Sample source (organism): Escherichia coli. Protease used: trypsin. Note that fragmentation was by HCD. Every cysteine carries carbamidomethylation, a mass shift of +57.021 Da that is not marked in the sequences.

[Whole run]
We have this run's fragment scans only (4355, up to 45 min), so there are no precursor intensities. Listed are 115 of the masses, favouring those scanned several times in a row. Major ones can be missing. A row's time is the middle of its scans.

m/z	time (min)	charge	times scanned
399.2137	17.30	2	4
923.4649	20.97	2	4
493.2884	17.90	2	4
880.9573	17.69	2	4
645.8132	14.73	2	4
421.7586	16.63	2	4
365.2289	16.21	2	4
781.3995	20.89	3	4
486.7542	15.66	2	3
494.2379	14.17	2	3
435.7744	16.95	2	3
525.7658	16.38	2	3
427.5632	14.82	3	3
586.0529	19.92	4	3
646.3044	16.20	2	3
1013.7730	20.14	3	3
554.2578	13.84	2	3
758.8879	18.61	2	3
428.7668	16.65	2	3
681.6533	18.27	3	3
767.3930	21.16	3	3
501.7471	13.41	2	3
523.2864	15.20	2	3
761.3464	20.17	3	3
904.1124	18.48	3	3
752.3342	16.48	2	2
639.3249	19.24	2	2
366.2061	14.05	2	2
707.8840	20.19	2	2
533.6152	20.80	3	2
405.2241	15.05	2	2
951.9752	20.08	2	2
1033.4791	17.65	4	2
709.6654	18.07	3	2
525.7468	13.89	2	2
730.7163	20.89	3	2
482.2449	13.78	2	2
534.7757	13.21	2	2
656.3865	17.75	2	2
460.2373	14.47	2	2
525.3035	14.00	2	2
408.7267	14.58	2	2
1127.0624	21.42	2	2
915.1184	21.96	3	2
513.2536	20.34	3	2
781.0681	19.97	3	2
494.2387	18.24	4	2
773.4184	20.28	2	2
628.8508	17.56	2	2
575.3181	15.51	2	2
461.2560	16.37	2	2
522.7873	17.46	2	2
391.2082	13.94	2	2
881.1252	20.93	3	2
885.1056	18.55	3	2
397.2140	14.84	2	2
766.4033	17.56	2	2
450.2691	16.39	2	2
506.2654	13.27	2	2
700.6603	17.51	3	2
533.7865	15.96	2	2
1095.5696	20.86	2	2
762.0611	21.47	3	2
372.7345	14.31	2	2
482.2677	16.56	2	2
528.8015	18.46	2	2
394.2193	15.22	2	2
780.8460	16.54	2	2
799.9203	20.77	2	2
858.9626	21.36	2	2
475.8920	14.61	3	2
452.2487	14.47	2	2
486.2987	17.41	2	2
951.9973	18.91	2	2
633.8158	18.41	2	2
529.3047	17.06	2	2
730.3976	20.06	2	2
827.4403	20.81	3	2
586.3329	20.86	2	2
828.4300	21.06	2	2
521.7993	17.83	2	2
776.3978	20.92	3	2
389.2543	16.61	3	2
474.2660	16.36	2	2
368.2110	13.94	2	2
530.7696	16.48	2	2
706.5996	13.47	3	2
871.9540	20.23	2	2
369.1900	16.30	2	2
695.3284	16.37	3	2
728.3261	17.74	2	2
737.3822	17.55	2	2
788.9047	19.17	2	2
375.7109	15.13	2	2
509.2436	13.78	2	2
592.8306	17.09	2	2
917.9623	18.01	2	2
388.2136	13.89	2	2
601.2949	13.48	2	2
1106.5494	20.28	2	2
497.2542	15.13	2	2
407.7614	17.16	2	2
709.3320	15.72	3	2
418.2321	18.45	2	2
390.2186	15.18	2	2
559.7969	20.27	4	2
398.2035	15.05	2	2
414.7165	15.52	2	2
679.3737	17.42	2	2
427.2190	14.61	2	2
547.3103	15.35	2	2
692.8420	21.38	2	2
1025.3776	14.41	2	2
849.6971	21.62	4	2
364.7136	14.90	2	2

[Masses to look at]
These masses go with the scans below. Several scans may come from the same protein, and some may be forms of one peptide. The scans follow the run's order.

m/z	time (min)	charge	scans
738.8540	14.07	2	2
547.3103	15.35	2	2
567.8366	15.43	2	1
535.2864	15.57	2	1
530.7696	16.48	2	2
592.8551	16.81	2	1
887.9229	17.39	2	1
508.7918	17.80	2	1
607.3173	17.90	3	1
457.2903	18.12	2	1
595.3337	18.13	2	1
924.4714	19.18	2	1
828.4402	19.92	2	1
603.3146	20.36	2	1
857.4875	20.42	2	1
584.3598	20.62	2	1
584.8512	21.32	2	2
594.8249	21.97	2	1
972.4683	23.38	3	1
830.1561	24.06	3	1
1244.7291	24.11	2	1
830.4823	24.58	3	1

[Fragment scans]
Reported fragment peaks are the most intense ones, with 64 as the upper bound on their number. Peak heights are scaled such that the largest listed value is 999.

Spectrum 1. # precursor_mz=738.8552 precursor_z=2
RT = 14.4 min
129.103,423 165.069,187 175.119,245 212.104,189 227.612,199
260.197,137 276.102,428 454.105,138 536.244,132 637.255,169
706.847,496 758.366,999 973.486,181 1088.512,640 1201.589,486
Peak labels:
y1 +R: 175.119
y6: 758.366
y8 +SK: 973.486
y9 +D: 1088.512
y10 +I: 1201.589
b2 +M[+15.9949]Q: 276.102
y9-17^2: 536.244
b2-64: 212.104
precursor-64^2: 706.847
Peptide: M[+15.9949]QIDSKPEELDR
Certainty: 90%
Protein: Chaperone protein ClpB (clpB, P63285)

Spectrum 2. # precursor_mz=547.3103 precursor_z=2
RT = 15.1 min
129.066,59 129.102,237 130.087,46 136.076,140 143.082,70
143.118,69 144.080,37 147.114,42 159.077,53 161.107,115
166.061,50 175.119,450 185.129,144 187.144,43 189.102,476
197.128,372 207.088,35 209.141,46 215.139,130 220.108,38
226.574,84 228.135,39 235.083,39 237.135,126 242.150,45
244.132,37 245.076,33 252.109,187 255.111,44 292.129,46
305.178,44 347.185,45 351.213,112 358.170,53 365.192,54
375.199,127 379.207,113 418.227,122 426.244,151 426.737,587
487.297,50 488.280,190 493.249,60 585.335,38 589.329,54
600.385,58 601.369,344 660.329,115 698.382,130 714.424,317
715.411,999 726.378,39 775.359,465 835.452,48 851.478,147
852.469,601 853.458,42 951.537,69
Peak labels:
y1 +R: 175.119
y3 +AQ[+0.9840]: 375.199
y4 +L: 488.280
y5 +L: 601.369
y6 +N: 715.411
y7 +H: 852.469
y7^2: 426.737
y8 +V: 951.537
b2 +AA: 143.082
b3 +V: 242.150
b4 +H: 379.207
b5 +N: 493.249
y3-17: 358.170
y6-17: 698.382
y7-17^2: 418.227
a4: 351.213
internal-LA: 185.129
internal-VH-28: 209.141
internal-NL: 228.135
internal-VH: 237.135
internal-HN: 252.109
internal-HNL: 365.192
Peptide: AAVHNLLAQ[+0.9840]R
Certainty: 98%
Protein: Lactose operon repressor (lacI, P03023)

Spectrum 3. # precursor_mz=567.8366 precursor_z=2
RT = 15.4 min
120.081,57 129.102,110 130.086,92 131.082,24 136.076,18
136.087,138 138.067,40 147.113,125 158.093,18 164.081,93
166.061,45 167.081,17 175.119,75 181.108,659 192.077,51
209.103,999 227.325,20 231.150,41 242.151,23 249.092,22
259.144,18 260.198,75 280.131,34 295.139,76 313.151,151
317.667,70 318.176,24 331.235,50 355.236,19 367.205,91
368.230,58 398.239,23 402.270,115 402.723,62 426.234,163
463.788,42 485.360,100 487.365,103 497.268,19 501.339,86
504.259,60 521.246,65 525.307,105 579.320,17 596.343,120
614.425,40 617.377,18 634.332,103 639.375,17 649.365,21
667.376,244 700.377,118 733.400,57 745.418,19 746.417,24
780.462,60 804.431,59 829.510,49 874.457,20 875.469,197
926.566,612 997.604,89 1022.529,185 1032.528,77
Peak labels:
y1 +K: 147.113
y2 +I: 260.198
y3 +A: 331.235
y4 +A: 402.270
y5 +V: 501.339
y6 +I: 614.425
y8 +SQ: 829.510
y9 +P: 926.566
y9^2: 463.788
y10 +A: 997.604
b2 +HA: 209.103
b5 +PSQ: 521.246
b6 +I: 634.332
b6^2: 317.667
b7 +V: 733.400
b7^2: 367.205
b8 +A: 804.431
b8^2: 402.723
b9 +A: 875.469
y1-18: 129.102
y1-17: 130.086
a2: 181.108
internal-QI: 242.151
internal-PSQ-18: 295.139
internal-PSQ: 313.151
internal-IVAA: 355.236
internal-PSQI: 426.234
internal-PSQIV: 525.307
internal-PSQIVA: 596.343
Peptide: HAPSQIVAAIK
Certainty: 99%
Protein: Lactose operon repressor (lacI, P03023)

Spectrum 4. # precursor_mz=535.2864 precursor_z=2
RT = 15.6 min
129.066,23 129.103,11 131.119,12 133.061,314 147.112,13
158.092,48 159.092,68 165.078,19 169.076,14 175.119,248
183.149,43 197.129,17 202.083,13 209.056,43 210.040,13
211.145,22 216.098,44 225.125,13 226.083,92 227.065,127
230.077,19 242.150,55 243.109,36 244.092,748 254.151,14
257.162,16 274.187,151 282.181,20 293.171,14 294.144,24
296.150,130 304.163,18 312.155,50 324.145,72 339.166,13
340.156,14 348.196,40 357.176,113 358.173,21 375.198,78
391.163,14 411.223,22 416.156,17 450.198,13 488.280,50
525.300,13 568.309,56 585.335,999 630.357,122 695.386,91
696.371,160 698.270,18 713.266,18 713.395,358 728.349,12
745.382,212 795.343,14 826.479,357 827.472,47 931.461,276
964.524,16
Peak labels:
y1 +R: 175.119
y2 +E: 304.163
y3 +A: 375.198
y4 +I: 488.280
y5 +P: 585.335
y5^2: 293.171
y6 +Q: 713.395
y7 +I: 826.479
b2 +N[+0.9840]Q: 244.092
b3 +I: 357.176
y1-17: 158.092
y3-17: 358.173
y5-17: 568.309
y6-17: 696.371
y6-18^2: 348.196
b2-18: 226.083
b2-17: 227.065
b3-18: 339.166
a2: 216.098
internal-PI-28: 183.149
internal-PI: 211.145
internal-QI: 242.150
internal-PIA: 282.181
internal-PIAE: 411.223
Peptide: N[+0.9840]QIQPIAER
Certainty: 80%
Competing matches: NQ[+0.9840]IQPIAER (prob. 15%)
Protein: Lactose operon repressor (lacI, P03023)

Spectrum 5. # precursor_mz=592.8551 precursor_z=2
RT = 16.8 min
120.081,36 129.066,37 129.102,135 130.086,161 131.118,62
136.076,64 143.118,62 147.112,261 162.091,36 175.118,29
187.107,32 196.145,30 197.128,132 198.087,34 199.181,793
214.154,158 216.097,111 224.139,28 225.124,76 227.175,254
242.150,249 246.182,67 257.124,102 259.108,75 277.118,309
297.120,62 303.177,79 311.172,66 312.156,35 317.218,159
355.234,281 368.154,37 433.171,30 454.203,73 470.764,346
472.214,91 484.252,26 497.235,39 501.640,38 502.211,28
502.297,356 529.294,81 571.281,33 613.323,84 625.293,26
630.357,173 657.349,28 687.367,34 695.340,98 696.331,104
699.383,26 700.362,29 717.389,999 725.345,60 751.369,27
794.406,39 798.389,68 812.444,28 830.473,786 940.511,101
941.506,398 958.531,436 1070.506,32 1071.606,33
Peak labels:
y1 +K: 147.112
y2 +V: 246.182
y3 +A: 317.218
y5 +GQ: 502.297
y6 +Q: 630.357
y7 +S: 717.389
y8 +L: 830.473
y9 +Q: 958.531
y10 +L: 1071.606
b2 +LL: 227.175
b3 +Q: 355.234
y1-18: 129.102
y1-17: 130.086
y7-18: 699.383
y7-17: 700.362
y9-18: 940.511
y9-17: 941.506
y9-18^2: 470.764
a2: 199.181
internal-SQ-18: 198.087
internal-LQ-28: 214.154
internal-SQ: 216.097
internal-LQ: 242.150
internal-GQA: 257.124
Peptide: LLQLSQGQAVK
Certainty: 99%
Protein: Lactose operon repressor (lacI, P03023)

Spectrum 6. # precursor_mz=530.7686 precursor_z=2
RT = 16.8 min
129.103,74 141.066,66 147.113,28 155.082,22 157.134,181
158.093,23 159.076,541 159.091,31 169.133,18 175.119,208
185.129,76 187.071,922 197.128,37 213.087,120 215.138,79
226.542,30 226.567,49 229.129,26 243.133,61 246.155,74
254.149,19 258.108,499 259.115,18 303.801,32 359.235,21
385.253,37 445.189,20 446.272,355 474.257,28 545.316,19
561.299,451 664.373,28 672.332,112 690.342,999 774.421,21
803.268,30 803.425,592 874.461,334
Peak labels:
y1 +R: 175.119
y2 +A: 246.155
y4 +SI: 446.272
y5 +D: 561.299
y6 +E: 690.342
y7 +L: 803.425
y8 +A: 874.461
b2 +DA: 187.071
b3 +A: 258.108
y1-17: 158.093
y2-17: 229.129
y6-18: 672.332
a2: 159.076
internal-AL-28: 157.134
internal-AL: 185.129
internal-LE-28: 215.138
internal-LE: 243.133
internal-LEDS: 445.189
Peptide: DAALEDSIAR
Certainty: 99%
Protein: Ribosomal protein S12 methylthiotransferase accessory factor YcaO (ycaO, P75838)

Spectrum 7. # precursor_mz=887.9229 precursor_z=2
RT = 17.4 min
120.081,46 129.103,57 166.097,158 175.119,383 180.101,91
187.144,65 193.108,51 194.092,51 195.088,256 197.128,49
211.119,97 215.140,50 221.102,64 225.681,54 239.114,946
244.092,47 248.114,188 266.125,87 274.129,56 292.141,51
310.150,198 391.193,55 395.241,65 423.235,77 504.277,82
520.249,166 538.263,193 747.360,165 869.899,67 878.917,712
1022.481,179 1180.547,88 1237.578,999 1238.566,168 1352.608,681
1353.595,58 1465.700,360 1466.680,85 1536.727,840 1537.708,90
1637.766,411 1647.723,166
Peak labels:
y1 +R: 175.119
y3 +TD: 391.193
y4 +I: 504.277
y6 +NE: 747.360
y8 +FQ: 1022.481
y10 +GT: 1180.547
y11 +G: 1237.578
y12 +D: 1352.608
y13 +I: 1465.700
y14 +A: 1536.727
y15 +T: 1637.766
b2 +HT: 239.114
b3 +A: 310.150
b4 +I: 423.235
b5 +D: 538.263
b2-18: 221.102
b3-18: 292.141
b5-18: 520.249
a2: 211.119
a4: 395.241
precursor-18^2: 878.917
internal-IT-28: 187.144
internal-IT-18: 197.128
internal-IT: 215.140
internal-NE: 244.092
immonium F: 120.081
Peptide: HTAIDGGTFQNEITDR
Certainty: 99%
Protein: Alkyl hydroperoxide reductase subunit F (ahpF, P35340)

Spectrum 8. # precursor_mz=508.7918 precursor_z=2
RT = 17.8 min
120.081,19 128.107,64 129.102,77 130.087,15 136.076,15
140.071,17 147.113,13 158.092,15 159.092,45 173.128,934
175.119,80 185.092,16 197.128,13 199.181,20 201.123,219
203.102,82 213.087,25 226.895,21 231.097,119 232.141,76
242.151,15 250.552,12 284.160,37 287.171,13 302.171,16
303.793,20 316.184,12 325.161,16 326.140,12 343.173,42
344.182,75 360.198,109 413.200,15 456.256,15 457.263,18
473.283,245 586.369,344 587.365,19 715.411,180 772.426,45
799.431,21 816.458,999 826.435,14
Peak labels:
y1 +R: 175.119
y2 +G: 232.141
y3 +Q: 360.198
y4 +L: 473.283
y5 +L: 586.369
y6 +E: 715.411
y7 +T: 816.458
b2 +TV: 201.123
b3 +T: 302.171
y1-17: 158.092
y3-17: 343.173
y4-17: 456.256
y7-17: 799.431
b3-18: 284.160
b4-18: 413.200
a2: 173.128
internal-TE-28: 203.102
internal-TE-18: 213.087
internal-TE: 231.097
internal-LQ: 242.151
internal-TEL: 344.182
internal-TELL: 457.263
Peptide: TVTELLQGR
Certainty: 99%
Protein: Ribosomal protein S12 methylthiotransferase accessory factor YcaO (ycaO, P75838)

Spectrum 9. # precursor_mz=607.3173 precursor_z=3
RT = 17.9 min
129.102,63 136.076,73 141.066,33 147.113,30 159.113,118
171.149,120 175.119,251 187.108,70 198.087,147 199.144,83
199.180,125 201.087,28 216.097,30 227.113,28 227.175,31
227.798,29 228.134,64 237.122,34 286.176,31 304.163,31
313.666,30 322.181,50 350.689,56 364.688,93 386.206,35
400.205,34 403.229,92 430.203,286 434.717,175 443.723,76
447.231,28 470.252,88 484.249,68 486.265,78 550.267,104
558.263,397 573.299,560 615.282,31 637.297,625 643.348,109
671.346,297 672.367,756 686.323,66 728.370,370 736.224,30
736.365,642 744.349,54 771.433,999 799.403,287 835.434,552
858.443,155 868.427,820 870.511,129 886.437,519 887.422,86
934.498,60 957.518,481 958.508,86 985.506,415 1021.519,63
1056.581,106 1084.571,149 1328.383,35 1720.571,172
Peak labels:
y1 +R: 175.119
y2 +E: 304.163
y3 +V: 403.229
y4 +M[+15.9949]: 550.267
y5 +S: 637.297
y6 +V: 736.365
y7 +V: 835.434
y8 +V: 934.498
b4: 430.203
b5 +Q: 558.263
b6 +L: 671.346
b7 +G: 728.370
b7^2: 364.688
b8 +A: 799.403
b8^2: 400.205
b9 +S: 886.437
b9^2: 443.723
b10 +V: 985.506
b11 +V: 1084.571
y3-17: 386.206
y4-64: 486.265
y5-64: 573.299
y6-64: 672.367
y7-64: 771.433
y16-17^2: 858.443
b2-17: 227.113
b9-18: 868.427
b9-18^2: 434.717
b10-18^2: 484.249
a6: 643.348
a11: 1056.581
internal-SV-28: 159.113
internal-VV-28: 171.149
internal-SV: 187.108
internal-GAS-18: 198.087
internal-VV: 199.144
internal-GAS: 216.097
internal-SVV: 286.176
Peptide: SRADQLGASVVVSM[+15.9949]VER
Certainty: 99%
Protein: Lactose operon repressor (lacI, P03023)

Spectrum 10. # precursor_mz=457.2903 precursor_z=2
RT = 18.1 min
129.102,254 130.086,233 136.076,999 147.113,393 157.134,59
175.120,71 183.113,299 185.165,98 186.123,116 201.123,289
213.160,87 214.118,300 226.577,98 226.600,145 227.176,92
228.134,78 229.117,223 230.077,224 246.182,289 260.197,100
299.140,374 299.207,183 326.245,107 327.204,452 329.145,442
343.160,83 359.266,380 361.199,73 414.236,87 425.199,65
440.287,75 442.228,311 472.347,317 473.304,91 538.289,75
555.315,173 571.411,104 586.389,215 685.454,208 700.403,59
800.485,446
Peak labels:
y1 +K: 147.113
y2 +V: 246.182
y3 +L: 359.266
y4 +I: 472.347
y5 +V: 571.411
y6 +N: 685.454
y7 +D: 800.485
b2 +LD: 229.117
b3 +N: 343.160
b4 +V: 442.228
b5 +I: 555.315
y1-18: 129.102
y1-17: 130.086
b4-17: 425.199
b5-17: 538.289
a2: 201.123
a4: 414.236
internal-VI-28: 185.165
internal-NV-28: 186.123
internal-VI: 213.160
internal-NV: 214.118
internal-IL: 227.176
internal-DN: 230.077
internal-VIL: 326.245
internal-NVI: 327.204
internal-DNV: 329.145
internal-NVIL: 440.287
Peptide: LDNVILVK
Certainty: 99%
Protein: L-threonine dehydratase biosynthetic IlvA (ilvA, P04968)

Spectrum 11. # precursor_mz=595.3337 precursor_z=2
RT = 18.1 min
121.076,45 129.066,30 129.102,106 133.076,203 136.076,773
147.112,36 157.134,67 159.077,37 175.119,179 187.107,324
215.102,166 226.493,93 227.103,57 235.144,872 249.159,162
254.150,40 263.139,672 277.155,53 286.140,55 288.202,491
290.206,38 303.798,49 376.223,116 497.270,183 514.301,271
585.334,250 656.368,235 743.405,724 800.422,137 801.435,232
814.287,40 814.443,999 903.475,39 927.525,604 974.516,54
Peak labels:
y1 +R: 175.119
y2 +I: 288.202
y4 +PE: 514.301
y5 +A: 585.334
y6 +A: 656.368
y7 +S: 743.405
y8 +A: 814.443
y9 +L: 927.525
b2 +VY: 263.139
b3 +L: 376.223
y4-17: 497.270
a2: 235.144
internal-AS: 159.077
internal-PE: 227.103
internal-YL-28: 249.159
internal-YL: 277.155
immonium Y: 136.076
Peptide: VYLASAAPEIR
Certainty: 99%
Protein: Amidophosphoribosyltransferase (purF, P0AG16)

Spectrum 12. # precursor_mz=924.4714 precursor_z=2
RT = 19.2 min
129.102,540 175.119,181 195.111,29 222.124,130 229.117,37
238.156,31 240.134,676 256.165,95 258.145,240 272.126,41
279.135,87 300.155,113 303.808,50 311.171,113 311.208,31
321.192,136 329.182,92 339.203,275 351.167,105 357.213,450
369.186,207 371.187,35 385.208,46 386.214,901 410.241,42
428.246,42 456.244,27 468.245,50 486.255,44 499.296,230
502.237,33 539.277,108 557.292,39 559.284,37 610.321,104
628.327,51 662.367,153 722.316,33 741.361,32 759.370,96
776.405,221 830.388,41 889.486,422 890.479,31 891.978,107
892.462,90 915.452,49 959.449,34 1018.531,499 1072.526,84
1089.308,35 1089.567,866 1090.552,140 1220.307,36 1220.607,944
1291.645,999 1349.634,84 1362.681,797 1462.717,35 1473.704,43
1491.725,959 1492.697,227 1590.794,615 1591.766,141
Peak labels:
y1 +R: 175.119
y3 +PN: 386.214
y4 +I: 499.296
y5 +Y: 662.367
y6 +N: 776.405
y7 +L: 889.486
y8 +E: 1018.531
y9 +A: 1089.567
y10 +M: 1220.607
y11 +A: 1291.645
y12 +A: 1362.681
y13 +E: 1491.725
y14 +V: 1590.794
b2 +EK: 258.145
b3 +V: 357.213
b4 +E: 486.255
b5 +A: 557.292
b6 +A: 628.327
b7 +M: 759.370
b9 +AE: 959.449
b10 +L: 1072.526
b12 +NY: 1349.634
b13 +I: 1462.717
y3-17: 369.186
y13-18: 1473.704
b2-18: 240.134
b3-18: 339.203
b4-18: 468.245
b5-18: 539.277
b6-18: 610.321
b7-18: 741.361
internal-VE: 229.117
internal-EAA: 272.126
internal-VEA: 300.155
internal-KVEA: 428.246
Peptide: EKVEAAMAELNYIPNR
Certainty: 99%
Protein: Lactose operon repressor (lacI, P03023)

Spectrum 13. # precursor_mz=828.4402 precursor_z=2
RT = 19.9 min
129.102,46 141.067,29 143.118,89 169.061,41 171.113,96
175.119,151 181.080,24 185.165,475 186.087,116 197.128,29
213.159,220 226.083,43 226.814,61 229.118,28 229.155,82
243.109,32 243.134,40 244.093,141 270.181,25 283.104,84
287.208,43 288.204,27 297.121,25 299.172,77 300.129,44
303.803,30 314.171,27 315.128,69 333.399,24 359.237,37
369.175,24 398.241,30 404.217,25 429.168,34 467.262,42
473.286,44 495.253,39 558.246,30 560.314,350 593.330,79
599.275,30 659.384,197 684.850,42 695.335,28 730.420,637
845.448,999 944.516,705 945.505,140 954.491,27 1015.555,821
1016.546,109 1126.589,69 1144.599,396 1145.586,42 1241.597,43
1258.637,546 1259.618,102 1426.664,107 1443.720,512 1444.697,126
Peak labels:
y1 +R: 175.119
y2 +I: 288.204
y3 +A: 359.237
y4 +N: 473.286
y5 +S: 560.314
y6 +V: 659.384
y7 +A: 730.420
y8 +D: 845.448
y9 +V: 944.516
y10 +A: 1015.555
y11 +E: 1144.599
y12 +N: 1258.637
y14 +GQ: 1443.720
b2 +VI: 213.159
b3 +G: 270.181
b4 +Q: 398.241
y11-18: 1126.589
y12-17: 1241.597
y13-18^2: 684.850
b5-17: 495.253
b7-17: 695.335
a2: 185.165
internal-IG-28: 143.118
internal-IG: 171.113
internal-GQ: 186.087
internal-NE-18: 226.083
internal-QN: 243.109
internal-NE: 244.093
internal-NEA-18: 297.121
internal-IGQ: 299.172
internal-GQN: 300.129
internal-NEA: 315.128
Peptide: VIGQNEAVDAVSNAIR
Certainty: 99%
Protein: Chaperone protein ClpB (clpB, P63285)

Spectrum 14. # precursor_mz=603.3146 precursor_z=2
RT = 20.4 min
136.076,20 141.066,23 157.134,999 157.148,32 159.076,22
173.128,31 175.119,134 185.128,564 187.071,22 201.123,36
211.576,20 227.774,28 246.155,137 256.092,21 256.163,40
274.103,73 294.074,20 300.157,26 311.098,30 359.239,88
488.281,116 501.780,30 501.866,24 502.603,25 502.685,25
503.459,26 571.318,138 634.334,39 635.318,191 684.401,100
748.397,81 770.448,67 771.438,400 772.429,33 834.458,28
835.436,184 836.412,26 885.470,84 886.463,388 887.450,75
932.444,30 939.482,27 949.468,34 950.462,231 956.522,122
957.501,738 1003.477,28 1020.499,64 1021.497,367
Peak labels:
y1 +R: 175.119
y2 +A: 246.155
y3 +L: 359.239
y4 +Q[+0.9840]: 488.281
y5 +M[+15.9949]: 635.318
y6 +L: 748.397
y7 +S: 835.436
y8 +D: 950.462
y9 +A: 1021.497
b2 +AL: 185.128
b3 +A: 256.163
y5-64: 571.318
y6-64: 684.401
y7-64: 771.438
y8-64: 886.463
y8-18: 932.444
y9-64: 957.501
y9-18: 1003.477
a2: 157.134
internal-AD-28: 159.076
internal-SL-28: 173.128
internal-AD: 187.071
internal-SL: 201.123
internal-ADS-18: 256.092
internal-ADS: 274.103
internal-LAD: 300.157
Peptide: ALADSLM[+15.9949]Q[+0.9840]LAR
Certainty: 99%
Protein: Lactose operon repressor (lacI, P03023)

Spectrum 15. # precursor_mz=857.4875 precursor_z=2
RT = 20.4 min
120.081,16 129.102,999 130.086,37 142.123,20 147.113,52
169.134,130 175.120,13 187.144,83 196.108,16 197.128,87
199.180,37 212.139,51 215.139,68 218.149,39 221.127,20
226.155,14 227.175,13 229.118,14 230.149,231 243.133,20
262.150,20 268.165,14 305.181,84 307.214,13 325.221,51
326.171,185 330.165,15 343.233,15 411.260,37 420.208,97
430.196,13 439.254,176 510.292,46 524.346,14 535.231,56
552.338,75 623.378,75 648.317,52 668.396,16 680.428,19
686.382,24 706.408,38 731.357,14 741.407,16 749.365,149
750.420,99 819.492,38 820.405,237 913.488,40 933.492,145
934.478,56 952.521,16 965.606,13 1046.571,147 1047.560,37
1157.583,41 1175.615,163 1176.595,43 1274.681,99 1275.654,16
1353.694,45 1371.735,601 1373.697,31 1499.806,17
Peak labels:
y1 +K: 147.113
y2 +A: 218.149
y3 +S: 305.181
y4 +D: 420.208
y5 +D: 535.231
y6 +L: 648.317
y7 +T: 749.365
y8 +A: 820.405
y9 +I: 933.492
y10 +L: 1046.571
y11 +E: 1175.615
y12 +V: 1274.681
y13 +P: 1371.735
y14^2 +K: 750.420
b2 +LT: 215.139
b3 +K: 343.233
b6 +PVE: 668.396
b9 +LIA: 965.606
y1-18: 129.102
y1-17: 130.086
y7-18: 731.357
y14-18^2: 741.407
b2-18: 197.128
b3-18: 325.221
a2: 187.144
internal-LI-28: 199.180
internal-TK-18: 212.139
internal-KP: 226.155
internal-LI: 227.175
internal-VE: 229.118
internal-TK: 230.149
internal-EL: 243.133
internal-PVE: 326.171
internal-TLD: 330.165
internal-PVEL: 439.254
internal-PVELI: 552.338
internal-PVELIA: 623.378
Peptide: LTKPVELIATLDDSAK
Certainty: 99%
Protein: Alkyl hydroperoxide reductase subunit F (ahpF, P35340)

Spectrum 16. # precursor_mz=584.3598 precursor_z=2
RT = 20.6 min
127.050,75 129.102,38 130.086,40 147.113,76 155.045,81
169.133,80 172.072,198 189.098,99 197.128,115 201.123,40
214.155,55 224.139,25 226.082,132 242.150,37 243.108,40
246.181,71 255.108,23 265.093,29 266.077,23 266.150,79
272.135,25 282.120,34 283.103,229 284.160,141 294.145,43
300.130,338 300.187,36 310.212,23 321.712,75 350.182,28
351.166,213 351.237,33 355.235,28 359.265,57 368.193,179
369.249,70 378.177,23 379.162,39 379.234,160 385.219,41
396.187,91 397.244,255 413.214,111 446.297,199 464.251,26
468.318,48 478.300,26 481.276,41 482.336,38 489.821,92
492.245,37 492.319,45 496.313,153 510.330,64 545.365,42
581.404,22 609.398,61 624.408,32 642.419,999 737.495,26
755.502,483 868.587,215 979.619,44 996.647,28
Peak labels:
y1 +K: 147.113
y2 +V: 246.181
y3 +L: 359.265
y4 +S: 446.297
y5 +V: 545.365
y6 +P: 642.419
y6^2: 321.712
y7 +L: 755.502
y8 +L: 868.587
y9 +Q: 996.647
b2 +GN: 172.072
b3 +Q: 300.130
b4 +L: 413.214
y1-18: 129.102
y1-17: 130.086
y6-18: 624.408
y7-18: 737.495
y7-18^2: 369.249
y9-17: 979.619
y9-18^2: 489.821
b2-17: 155.045
b3-18: 282.120
b3-17: 283.103
b4-17: 396.187
a3: 272.135
a4: 385.219
internal-PV-28: 169.133
internal-PV: 197.128
internal-SL: 201.123
internal-QL-28: 214.155
internal-QL: 242.150
internal-NQ: 243.108
internal-PVS-18: 266.150
internal-PVS: 284.160
internal-LPV: 310.212
internal-QLL: 355.235
internal-LPVS: 397.244
internal-PVSLV: 496.313
Peptide: GNQLLPVSLVK
Certainty: 99%
Protein: Lactose operon repressor (lacI, P03023)

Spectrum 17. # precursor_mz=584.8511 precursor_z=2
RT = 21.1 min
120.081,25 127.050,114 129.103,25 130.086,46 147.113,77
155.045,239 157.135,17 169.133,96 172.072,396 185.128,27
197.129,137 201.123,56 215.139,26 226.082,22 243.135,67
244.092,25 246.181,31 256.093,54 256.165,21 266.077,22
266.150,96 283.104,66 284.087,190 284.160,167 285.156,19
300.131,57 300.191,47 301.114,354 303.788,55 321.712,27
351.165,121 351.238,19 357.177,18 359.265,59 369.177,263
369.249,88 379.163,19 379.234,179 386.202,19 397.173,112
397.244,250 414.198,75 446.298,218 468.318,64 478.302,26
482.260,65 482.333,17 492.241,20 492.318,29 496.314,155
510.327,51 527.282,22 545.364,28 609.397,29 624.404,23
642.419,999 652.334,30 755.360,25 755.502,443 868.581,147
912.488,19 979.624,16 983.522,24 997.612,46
Compared with scan 16, this peptide measures about 0.98 Da heavier. Recurring here: that scan's y2, y3, y4, y5, y6, y6^2, y7 and y8. Shifted by that mass: scan 16's b3 to 301.114, b4 to 414.198.
Peak labels:
y1 +K: 147.113
y2 +V: 246.181
y3 +L: 359.265
y4 +S: 446.298
y5 +V: 545.364
y6 +P: 642.419
y6^2: 321.712
y7 +L: 755.502
y8 +L: 868.581
b2 +GN: 172.072
b3 +Q[+0.9840]: 301.114
b4 +L: 414.198
b5 +L: 527.282
y1-18: 129.103
y1-17: 130.086
y6-18: 624.404
y7-18^2: 369.249
y9-18: 979.624
b2-17: 155.045
b3-18: 283.104
b3-17: 284.087
b4-17: 397.173
a4: 386.202
internal-PV-28: 169.133
internal-PV: 197.129
internal-SL: 201.123
internal-Q[+0.9840]L-28: 215.139
internal-Q[+0.9840]L: 243.135
internal-NQ[+0.9840]: 244.092
internal-PVS-18: 266.150
internal-PVS: 284.160
internal-VSL: 300.191
internal-NQ[+0.9840]L: 357.177
internal-LPVS: 397.244
internal-PVSLV: 496.314
Peptide: GNQ[+0.9840]LLPVSLVK
Certainty: 99%
Protein: Lactose operon repressor (lacI, P03023)

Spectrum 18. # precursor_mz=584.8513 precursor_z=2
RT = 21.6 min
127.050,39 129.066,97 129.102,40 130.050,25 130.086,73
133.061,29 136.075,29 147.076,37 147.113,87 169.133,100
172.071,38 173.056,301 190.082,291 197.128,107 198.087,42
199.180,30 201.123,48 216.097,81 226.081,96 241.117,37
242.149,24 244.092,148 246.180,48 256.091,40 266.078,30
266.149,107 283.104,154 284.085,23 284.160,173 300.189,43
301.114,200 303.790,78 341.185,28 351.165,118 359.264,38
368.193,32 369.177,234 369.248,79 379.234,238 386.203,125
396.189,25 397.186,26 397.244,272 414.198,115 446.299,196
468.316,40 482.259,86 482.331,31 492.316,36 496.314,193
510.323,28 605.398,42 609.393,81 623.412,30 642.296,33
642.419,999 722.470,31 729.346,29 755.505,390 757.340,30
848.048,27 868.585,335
The same precursor as scan 17. A modification may sit on another residue here, which would move the fragments between the two sites. The peaks in common include scan 17's b4, y1, y2, y3, y4, y6, y7 and y8.
Peak labels:
y1 +K: 147.113
y2 +V: 246.180
y3 +L: 359.264
y4 +S: 446.299
y6 +PV: 642.419
y7 +L: 755.505
y8 +L: 868.585
b2 +GN[+0.9840]: 173.056
b3 +Q: 301.114
b4 +L: 414.198
y1-18: 129.102
y1-17: 130.086
y7-18^2: 369.248
b3-18: 283.104
b3-17: 284.085
b4-18: 396.189
a4: 386.203
internal-PV-28: 169.133
internal-PV: 197.128
internal-SL: 201.123
internal-N[+0.9840]Q-28: 216.097
internal-QL: 242.149
internal-N[+0.9840]Q: 244.092
internal-PVS-18: 266.149
internal-PVS: 284.160
internal-VSL: 300.189
internal-LPVS: 397.244
internal-PVSLV: 496.314
Peptide: GN[+0.9840]QLLPVSLVK
Certainty: 95%
Protein: Lactose operon repressor (lacI, P03023)

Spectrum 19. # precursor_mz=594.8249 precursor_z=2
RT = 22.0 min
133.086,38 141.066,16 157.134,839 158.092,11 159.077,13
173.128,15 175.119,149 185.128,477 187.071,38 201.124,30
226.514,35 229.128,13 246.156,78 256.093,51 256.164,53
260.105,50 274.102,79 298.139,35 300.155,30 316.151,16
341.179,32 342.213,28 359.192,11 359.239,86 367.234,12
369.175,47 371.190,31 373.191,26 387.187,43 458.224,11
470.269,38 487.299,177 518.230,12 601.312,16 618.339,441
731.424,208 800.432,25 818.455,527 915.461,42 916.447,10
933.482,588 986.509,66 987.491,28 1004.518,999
Against scan 14, this peptide measures about 16.98 Da lighter. Shared peaks include scan 14's b2, b3, y1, y2 and y3. Shifted by that mass: scan 14's y5 to 618.339, y6 to 731.424, y7 to 818.455, y8 to 933.482, y9 to 1004.518.
Peak labels:
y1 +R: 175.119
y2 +A: 246.156
y3 +L: 359.239
y4 +Q: 487.299
y5 +M: 618.339
y6 +L: 731.424
y7 +S: 818.455
y8 +D: 933.482
y9 +A: 1004.518
b2 +AL: 185.128
b3 +A: 256.164
b4 +D: 371.190
b5 +S: 458.224
y1-17: 158.092
y2-17: 229.128
y3-17: 342.213
y4-17: 470.269
y5-17: 601.312
y8-17: 916.447
y9-18: 986.509
y9-17: 987.491
a2: 157.134
internal-AD-28: 159.077
internal-SL-28: 173.128
internal-AD: 187.071
internal-SL: 201.124
internal-ADS-18: 256.093
internal-MQ: 260.105
internal-ADS: 274.102
internal-DSL-18: 298.139
internal-LAD: 300.155
internal-DSL: 316.151
internal-LMQ: 373.191
internal-LADS: 387.187
Peptide: ALADSLMQLAR
Certainty: 99%
Protein: Lactose operon repressor (lacI, P03023)

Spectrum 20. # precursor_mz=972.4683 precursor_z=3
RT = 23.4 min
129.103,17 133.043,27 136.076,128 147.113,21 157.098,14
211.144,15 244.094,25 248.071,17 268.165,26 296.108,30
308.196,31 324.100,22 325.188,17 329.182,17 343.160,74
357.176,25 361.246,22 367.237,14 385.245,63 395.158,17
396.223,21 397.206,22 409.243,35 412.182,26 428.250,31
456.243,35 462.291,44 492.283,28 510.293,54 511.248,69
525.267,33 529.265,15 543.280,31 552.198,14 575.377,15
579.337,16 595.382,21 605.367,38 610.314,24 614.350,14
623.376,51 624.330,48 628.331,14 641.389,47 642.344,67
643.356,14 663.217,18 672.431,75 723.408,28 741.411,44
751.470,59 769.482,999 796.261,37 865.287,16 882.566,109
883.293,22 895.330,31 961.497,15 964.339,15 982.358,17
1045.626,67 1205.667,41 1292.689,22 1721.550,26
Peak labels:
y1 +K: 147.113
y3 +TI: 361.246
y4 +T: 462.291
y5 +L: 575.377
y6 +P: 672.431
y7 +P: 769.482
y7^2: 385.245
y8 +I: 882.566
y9 +Y: 1045.626
y10 +C: 1205.667
y11 +S: 1292.689
b2 +VG: 157.098
b4 +AD: 343.160
b5 +I: 456.243
b6 +S: 543.280
b7 +V: 642.344
b8 +V: 741.411
b10 +GY: 961.497
y7-18: 751.470
b6-18: 525.267
b7-18: 624.330
b8-18: 723.408
a2: 129.103
a5: 428.250
a7: 614.350
internal-IP: 211.144
internal-GAD: 244.094
internal-SC: 248.071
internal-CY-28: 296.108
internal-IPP: 308.196
internal-CY: 324.100
internal-GADI: 357.176
internal-PPLT: 409.243
internal-PPLTT: 510.293
internal-PPLTTI: 623.376
immonium C(cam): 133.043
immonium Y: 136.076
Peptide: VGADISVVGYDDTEDSSCYIPPLTTIK
Certainty: 99%
Protein: Lactose operon repressor (lacI, P03023)

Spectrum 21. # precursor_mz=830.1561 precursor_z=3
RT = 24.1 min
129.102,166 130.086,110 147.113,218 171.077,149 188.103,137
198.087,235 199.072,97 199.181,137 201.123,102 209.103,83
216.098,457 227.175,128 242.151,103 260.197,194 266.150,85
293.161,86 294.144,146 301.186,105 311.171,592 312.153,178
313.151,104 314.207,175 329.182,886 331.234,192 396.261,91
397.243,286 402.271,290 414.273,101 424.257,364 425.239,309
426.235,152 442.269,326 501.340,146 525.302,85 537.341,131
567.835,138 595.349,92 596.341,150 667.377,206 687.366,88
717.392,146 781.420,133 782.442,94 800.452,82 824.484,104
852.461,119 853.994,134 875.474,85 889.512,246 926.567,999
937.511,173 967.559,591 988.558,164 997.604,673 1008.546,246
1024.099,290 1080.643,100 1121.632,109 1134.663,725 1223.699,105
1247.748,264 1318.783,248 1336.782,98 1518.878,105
Compared with scan 3, this peptide measures about 1353.79 Da heavier. Shared peaks include that scan's y1, y2, y3, y4, y5, y9 and y10.
Peak labels:
y1 +K: 147.113
y2 +I: 260.197
y3 +A: 331.234
y4 +A: 402.271
y5 +V: 501.340
y9: 926.567
y10 +A: 997.604
y11 +H: 1134.663
y11^2: 567.835
y12 +L: 1247.748
y13 +A: 1318.783
y17^2: 853.994
y18^2 +A: 889.512
y20^2 +GV: 967.559
y21^2 +I: 1024.099
y22^2 +L: 1080.643
b2 +QS: 216.098
b3 +L: 329.182
b4 +L: 442.269
y1-18: 129.102
y1-17: 130.086
y3-17: 314.207
b2-18: 198.087
b2-17: 199.072
b3-18: 311.171
b3-17: 312.153
b4-18: 424.257
b4-17: 425.239
b5-18: 537.341
b6-17: 595.349
b13-18: 1223.699
b14-18: 1336.782
a2: 188.103
a3: 301.186
a4: 414.273
precursor-17^3: 824.484
internal-LL-28: 199.181
internal-SL: 201.123
internal-HA: 209.103
internal-LL: 227.175
internal-QI: 242.151
internal-PSQ: 313.151
internal-PSQI: 426.235
internal-PSQIV: 525.302
internal-PSQIVA: 596.341
Peptide: QSLLIGVATSSLALHAPSQIVAAIK
Certainty: 99%
Protein: Lactose operon repressor (lacI, P03023)

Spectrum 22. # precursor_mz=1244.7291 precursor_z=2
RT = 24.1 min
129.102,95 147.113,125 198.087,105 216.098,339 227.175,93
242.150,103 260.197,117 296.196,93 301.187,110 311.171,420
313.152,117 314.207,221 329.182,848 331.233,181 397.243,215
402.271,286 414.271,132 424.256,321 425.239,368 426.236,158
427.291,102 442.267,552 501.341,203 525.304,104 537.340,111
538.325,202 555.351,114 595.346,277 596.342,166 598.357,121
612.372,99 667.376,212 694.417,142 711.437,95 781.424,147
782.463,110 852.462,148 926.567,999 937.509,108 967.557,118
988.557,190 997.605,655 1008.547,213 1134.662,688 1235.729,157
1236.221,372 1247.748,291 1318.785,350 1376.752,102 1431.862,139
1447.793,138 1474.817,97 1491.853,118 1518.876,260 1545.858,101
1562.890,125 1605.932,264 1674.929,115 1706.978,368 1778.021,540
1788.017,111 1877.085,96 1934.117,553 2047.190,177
Same neutral mass as scan 21, in a different charge state and at about the same time. The peaks in common include scan 21's y4, y5, y9, y10, y11, y12, y13 and y20^2.
Peak labels:
y1 +K: 147.113
y2 +I: 260.197
y3 +A: 331.233
y4 +A: 402.271
y5 +V: 501.341
y9: 926.567
y10 +A: 997.605
y11 +H: 1134.662
y12 +L: 1247.748
y13 +A: 1318.785
y14 +L: 1431.862
y16 +SS: 1605.932
y17 +T: 1706.978
y18 +A: 1778.021
y19 +V: 1877.085
y20 +G: 1934.117
y20^2: 967.557
y21 +I: 2047.190
b2 +QS: 216.098
b3 +L: 329.182
b4 +L: 442.267
b5 +I: 555.351
b6 +G: 612.372
b7 +V: 711.437
b15: 1491.853
b16 +A: 1562.890
y1-18: 129.102
y3-17: 314.207
b2-18: 198.087
b3-18: 311.171
b4-18: 424.256
b4-17: 425.239
b5-18: 537.340
b5-17: 538.325
b6-17: 595.346
b7-17: 694.417
b15-17: 1474.817
b16-17: 1545.858
a3: 301.187
a4: 414.271
precursor-18^2: 1235.729
precursor-17^2: 1236.221
internal-LL: 227.175
internal-QI: 242.150
internal-PSQ: 313.152
internal-PSQI: 426.236
internal-SLLI: 427.291
internal-PSQIV: 525.304
internal-PSQIVA: 596.342
Peptide: QSLLIGVATSSLALHAPSQIVAAIK
Certainty: 99%
Protein: Lactose operon repressor (lacI, P03023)

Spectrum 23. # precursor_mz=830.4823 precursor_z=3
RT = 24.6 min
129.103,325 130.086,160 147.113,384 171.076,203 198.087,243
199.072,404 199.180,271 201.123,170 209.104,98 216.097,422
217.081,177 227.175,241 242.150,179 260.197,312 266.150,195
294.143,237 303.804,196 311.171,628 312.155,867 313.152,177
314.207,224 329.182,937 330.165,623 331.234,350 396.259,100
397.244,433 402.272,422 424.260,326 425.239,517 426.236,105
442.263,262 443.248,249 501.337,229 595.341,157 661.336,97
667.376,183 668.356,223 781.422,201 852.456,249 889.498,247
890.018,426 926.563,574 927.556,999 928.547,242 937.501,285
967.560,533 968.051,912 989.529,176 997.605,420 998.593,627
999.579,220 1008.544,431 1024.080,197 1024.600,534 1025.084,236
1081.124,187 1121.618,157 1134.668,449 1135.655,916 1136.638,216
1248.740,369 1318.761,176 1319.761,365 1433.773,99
Compared with scan 21, the neutral mass is about 0.98 Da heavier. Recurring here: scan 21's b2, b3, b4, y1, y2, y3, y4 and y5. Moved by the same mass: scan 21's y9 to 927.556, y10 to 998.593, y11 to 1135.655, y12 to 1248.740, y13 to 1319.761.
Peak labels:
y1 +K: 147.113
y2 +I: 260.197
y3 +A: 331.234
y4 +A: 402.272
y5 +V: 501.337
y9: 927.556
y10 +A: 998.593
y11 +H: 1135.655
y12 +L: 1248.740
y13 +A: 1319.761
y18^2: 890.018
y20^2 +GV: 968.051
y21^2 +I: 1024.600
y22^2 +L: 1081.124
b2 +QS: 216.097
b3 +L: 329.182
b4 +L: 442.263
y1-18: 129.103
y1-17: 130.086
y3-17: 314.207
b2-18: 198.087
b2-17: 199.072
b3-18: 311.171
b3-17: 312.155
b4-18: 424.260
b4-17: 425.239
b6-17: 595.341
internal-LL-28: 199.180
internal-SL: 201.123
internal-HA: 209.104
internal-SQ[+0.9840]: 217.081
internal-LL: 227.175
internal-VAA: 242.150
internal-SQ[+0.9840]I: 330.165
Peptide: QSLLIGVATSSLALHAPSQ[+0.9840]IVAAIK
Certainty: 80%
Protein: Lactose operon repressor (lacI, P03023), if the peptide is right

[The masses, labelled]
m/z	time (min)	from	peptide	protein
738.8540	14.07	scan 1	M[+15.9949]QIDSKPEELDR	clpB
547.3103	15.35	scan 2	AAVHNLLAQ[+0.9840]R	lacI
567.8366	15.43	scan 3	HAPSQIVAAIK	lacI
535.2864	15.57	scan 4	N[+0.9840]QIQPIAER (site uncertain)	lacI
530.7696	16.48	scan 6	DAALEDSIAR	ycaO
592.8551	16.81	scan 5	LLQLSQGQAVK	lacI
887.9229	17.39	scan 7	HTAIDGGTFQNEITDR	ahpF
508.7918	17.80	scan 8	TVTELLQGR	ycaO
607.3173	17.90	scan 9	SRADQLGASVVVSM[+15.9949]VER	lacI
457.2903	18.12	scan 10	LDNVILVK	ilvA
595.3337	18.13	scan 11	VYLASAAPEIR	purF
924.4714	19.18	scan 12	EKVEAAMAELNYIPNR	lacI
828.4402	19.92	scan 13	VIGQNEAVDAVSNAIR	clpB
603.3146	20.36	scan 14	ALADSLM[+15.9949]Q[+0.9840]LAR	lacI
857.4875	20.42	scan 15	LTKPVELIATLDDSAK	ahpF
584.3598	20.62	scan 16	GNQLLPVSLVK	lacI
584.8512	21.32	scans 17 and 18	GNQ[+0.9840]LLPVSLVK	lacI
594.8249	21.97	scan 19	ALADSLMQLAR	lacI
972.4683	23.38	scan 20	VGADISVVGYDDTEDSSCYIPPLTTIK	lacI
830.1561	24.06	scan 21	QSLLIGVATSSLALHAPSQIVAAIK	lacI
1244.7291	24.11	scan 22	QSLLIGVATSSLALHAPSQIVAAIK	lacI
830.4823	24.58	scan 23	QSLLIGVATSSLALHAPSQ[+0.9840]IVAAIK (uncertain)	lacI, if the peptide is right

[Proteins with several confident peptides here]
- Scans 1 and 13: 2 peptides of Chaperone protein ClpB (clpB, P63285). These scans cover residues 403-414 and 570-585 of its 857 residues.
- Scans 2, 3, 4, 5, 9, 12, 14, 16, 17, 18, 19, 20, 21 and 22: 10 peptides of Lactose operon repressor (lacI, P03023). These scans cover residues 36-51, 60-101, 109-118, 208-216, 264-290, 304-325 and 341-351 of its 360 residues. Scan 23 may belong here too.
- Scans 6 and 8: 2 peptides of Ribosomal protein S12 methylthiotransferase accessory factor YcaO (ycaO, P75838). These scans cover residues 10-19 and 287-295 of its 586 residues.
- Scans 7 and 15: 2 peptides of Alkyl hydroperoxide reductase subunit F (ahpF, P35340). These scans cover residues 17-32 and 151-166 of its 521 residues.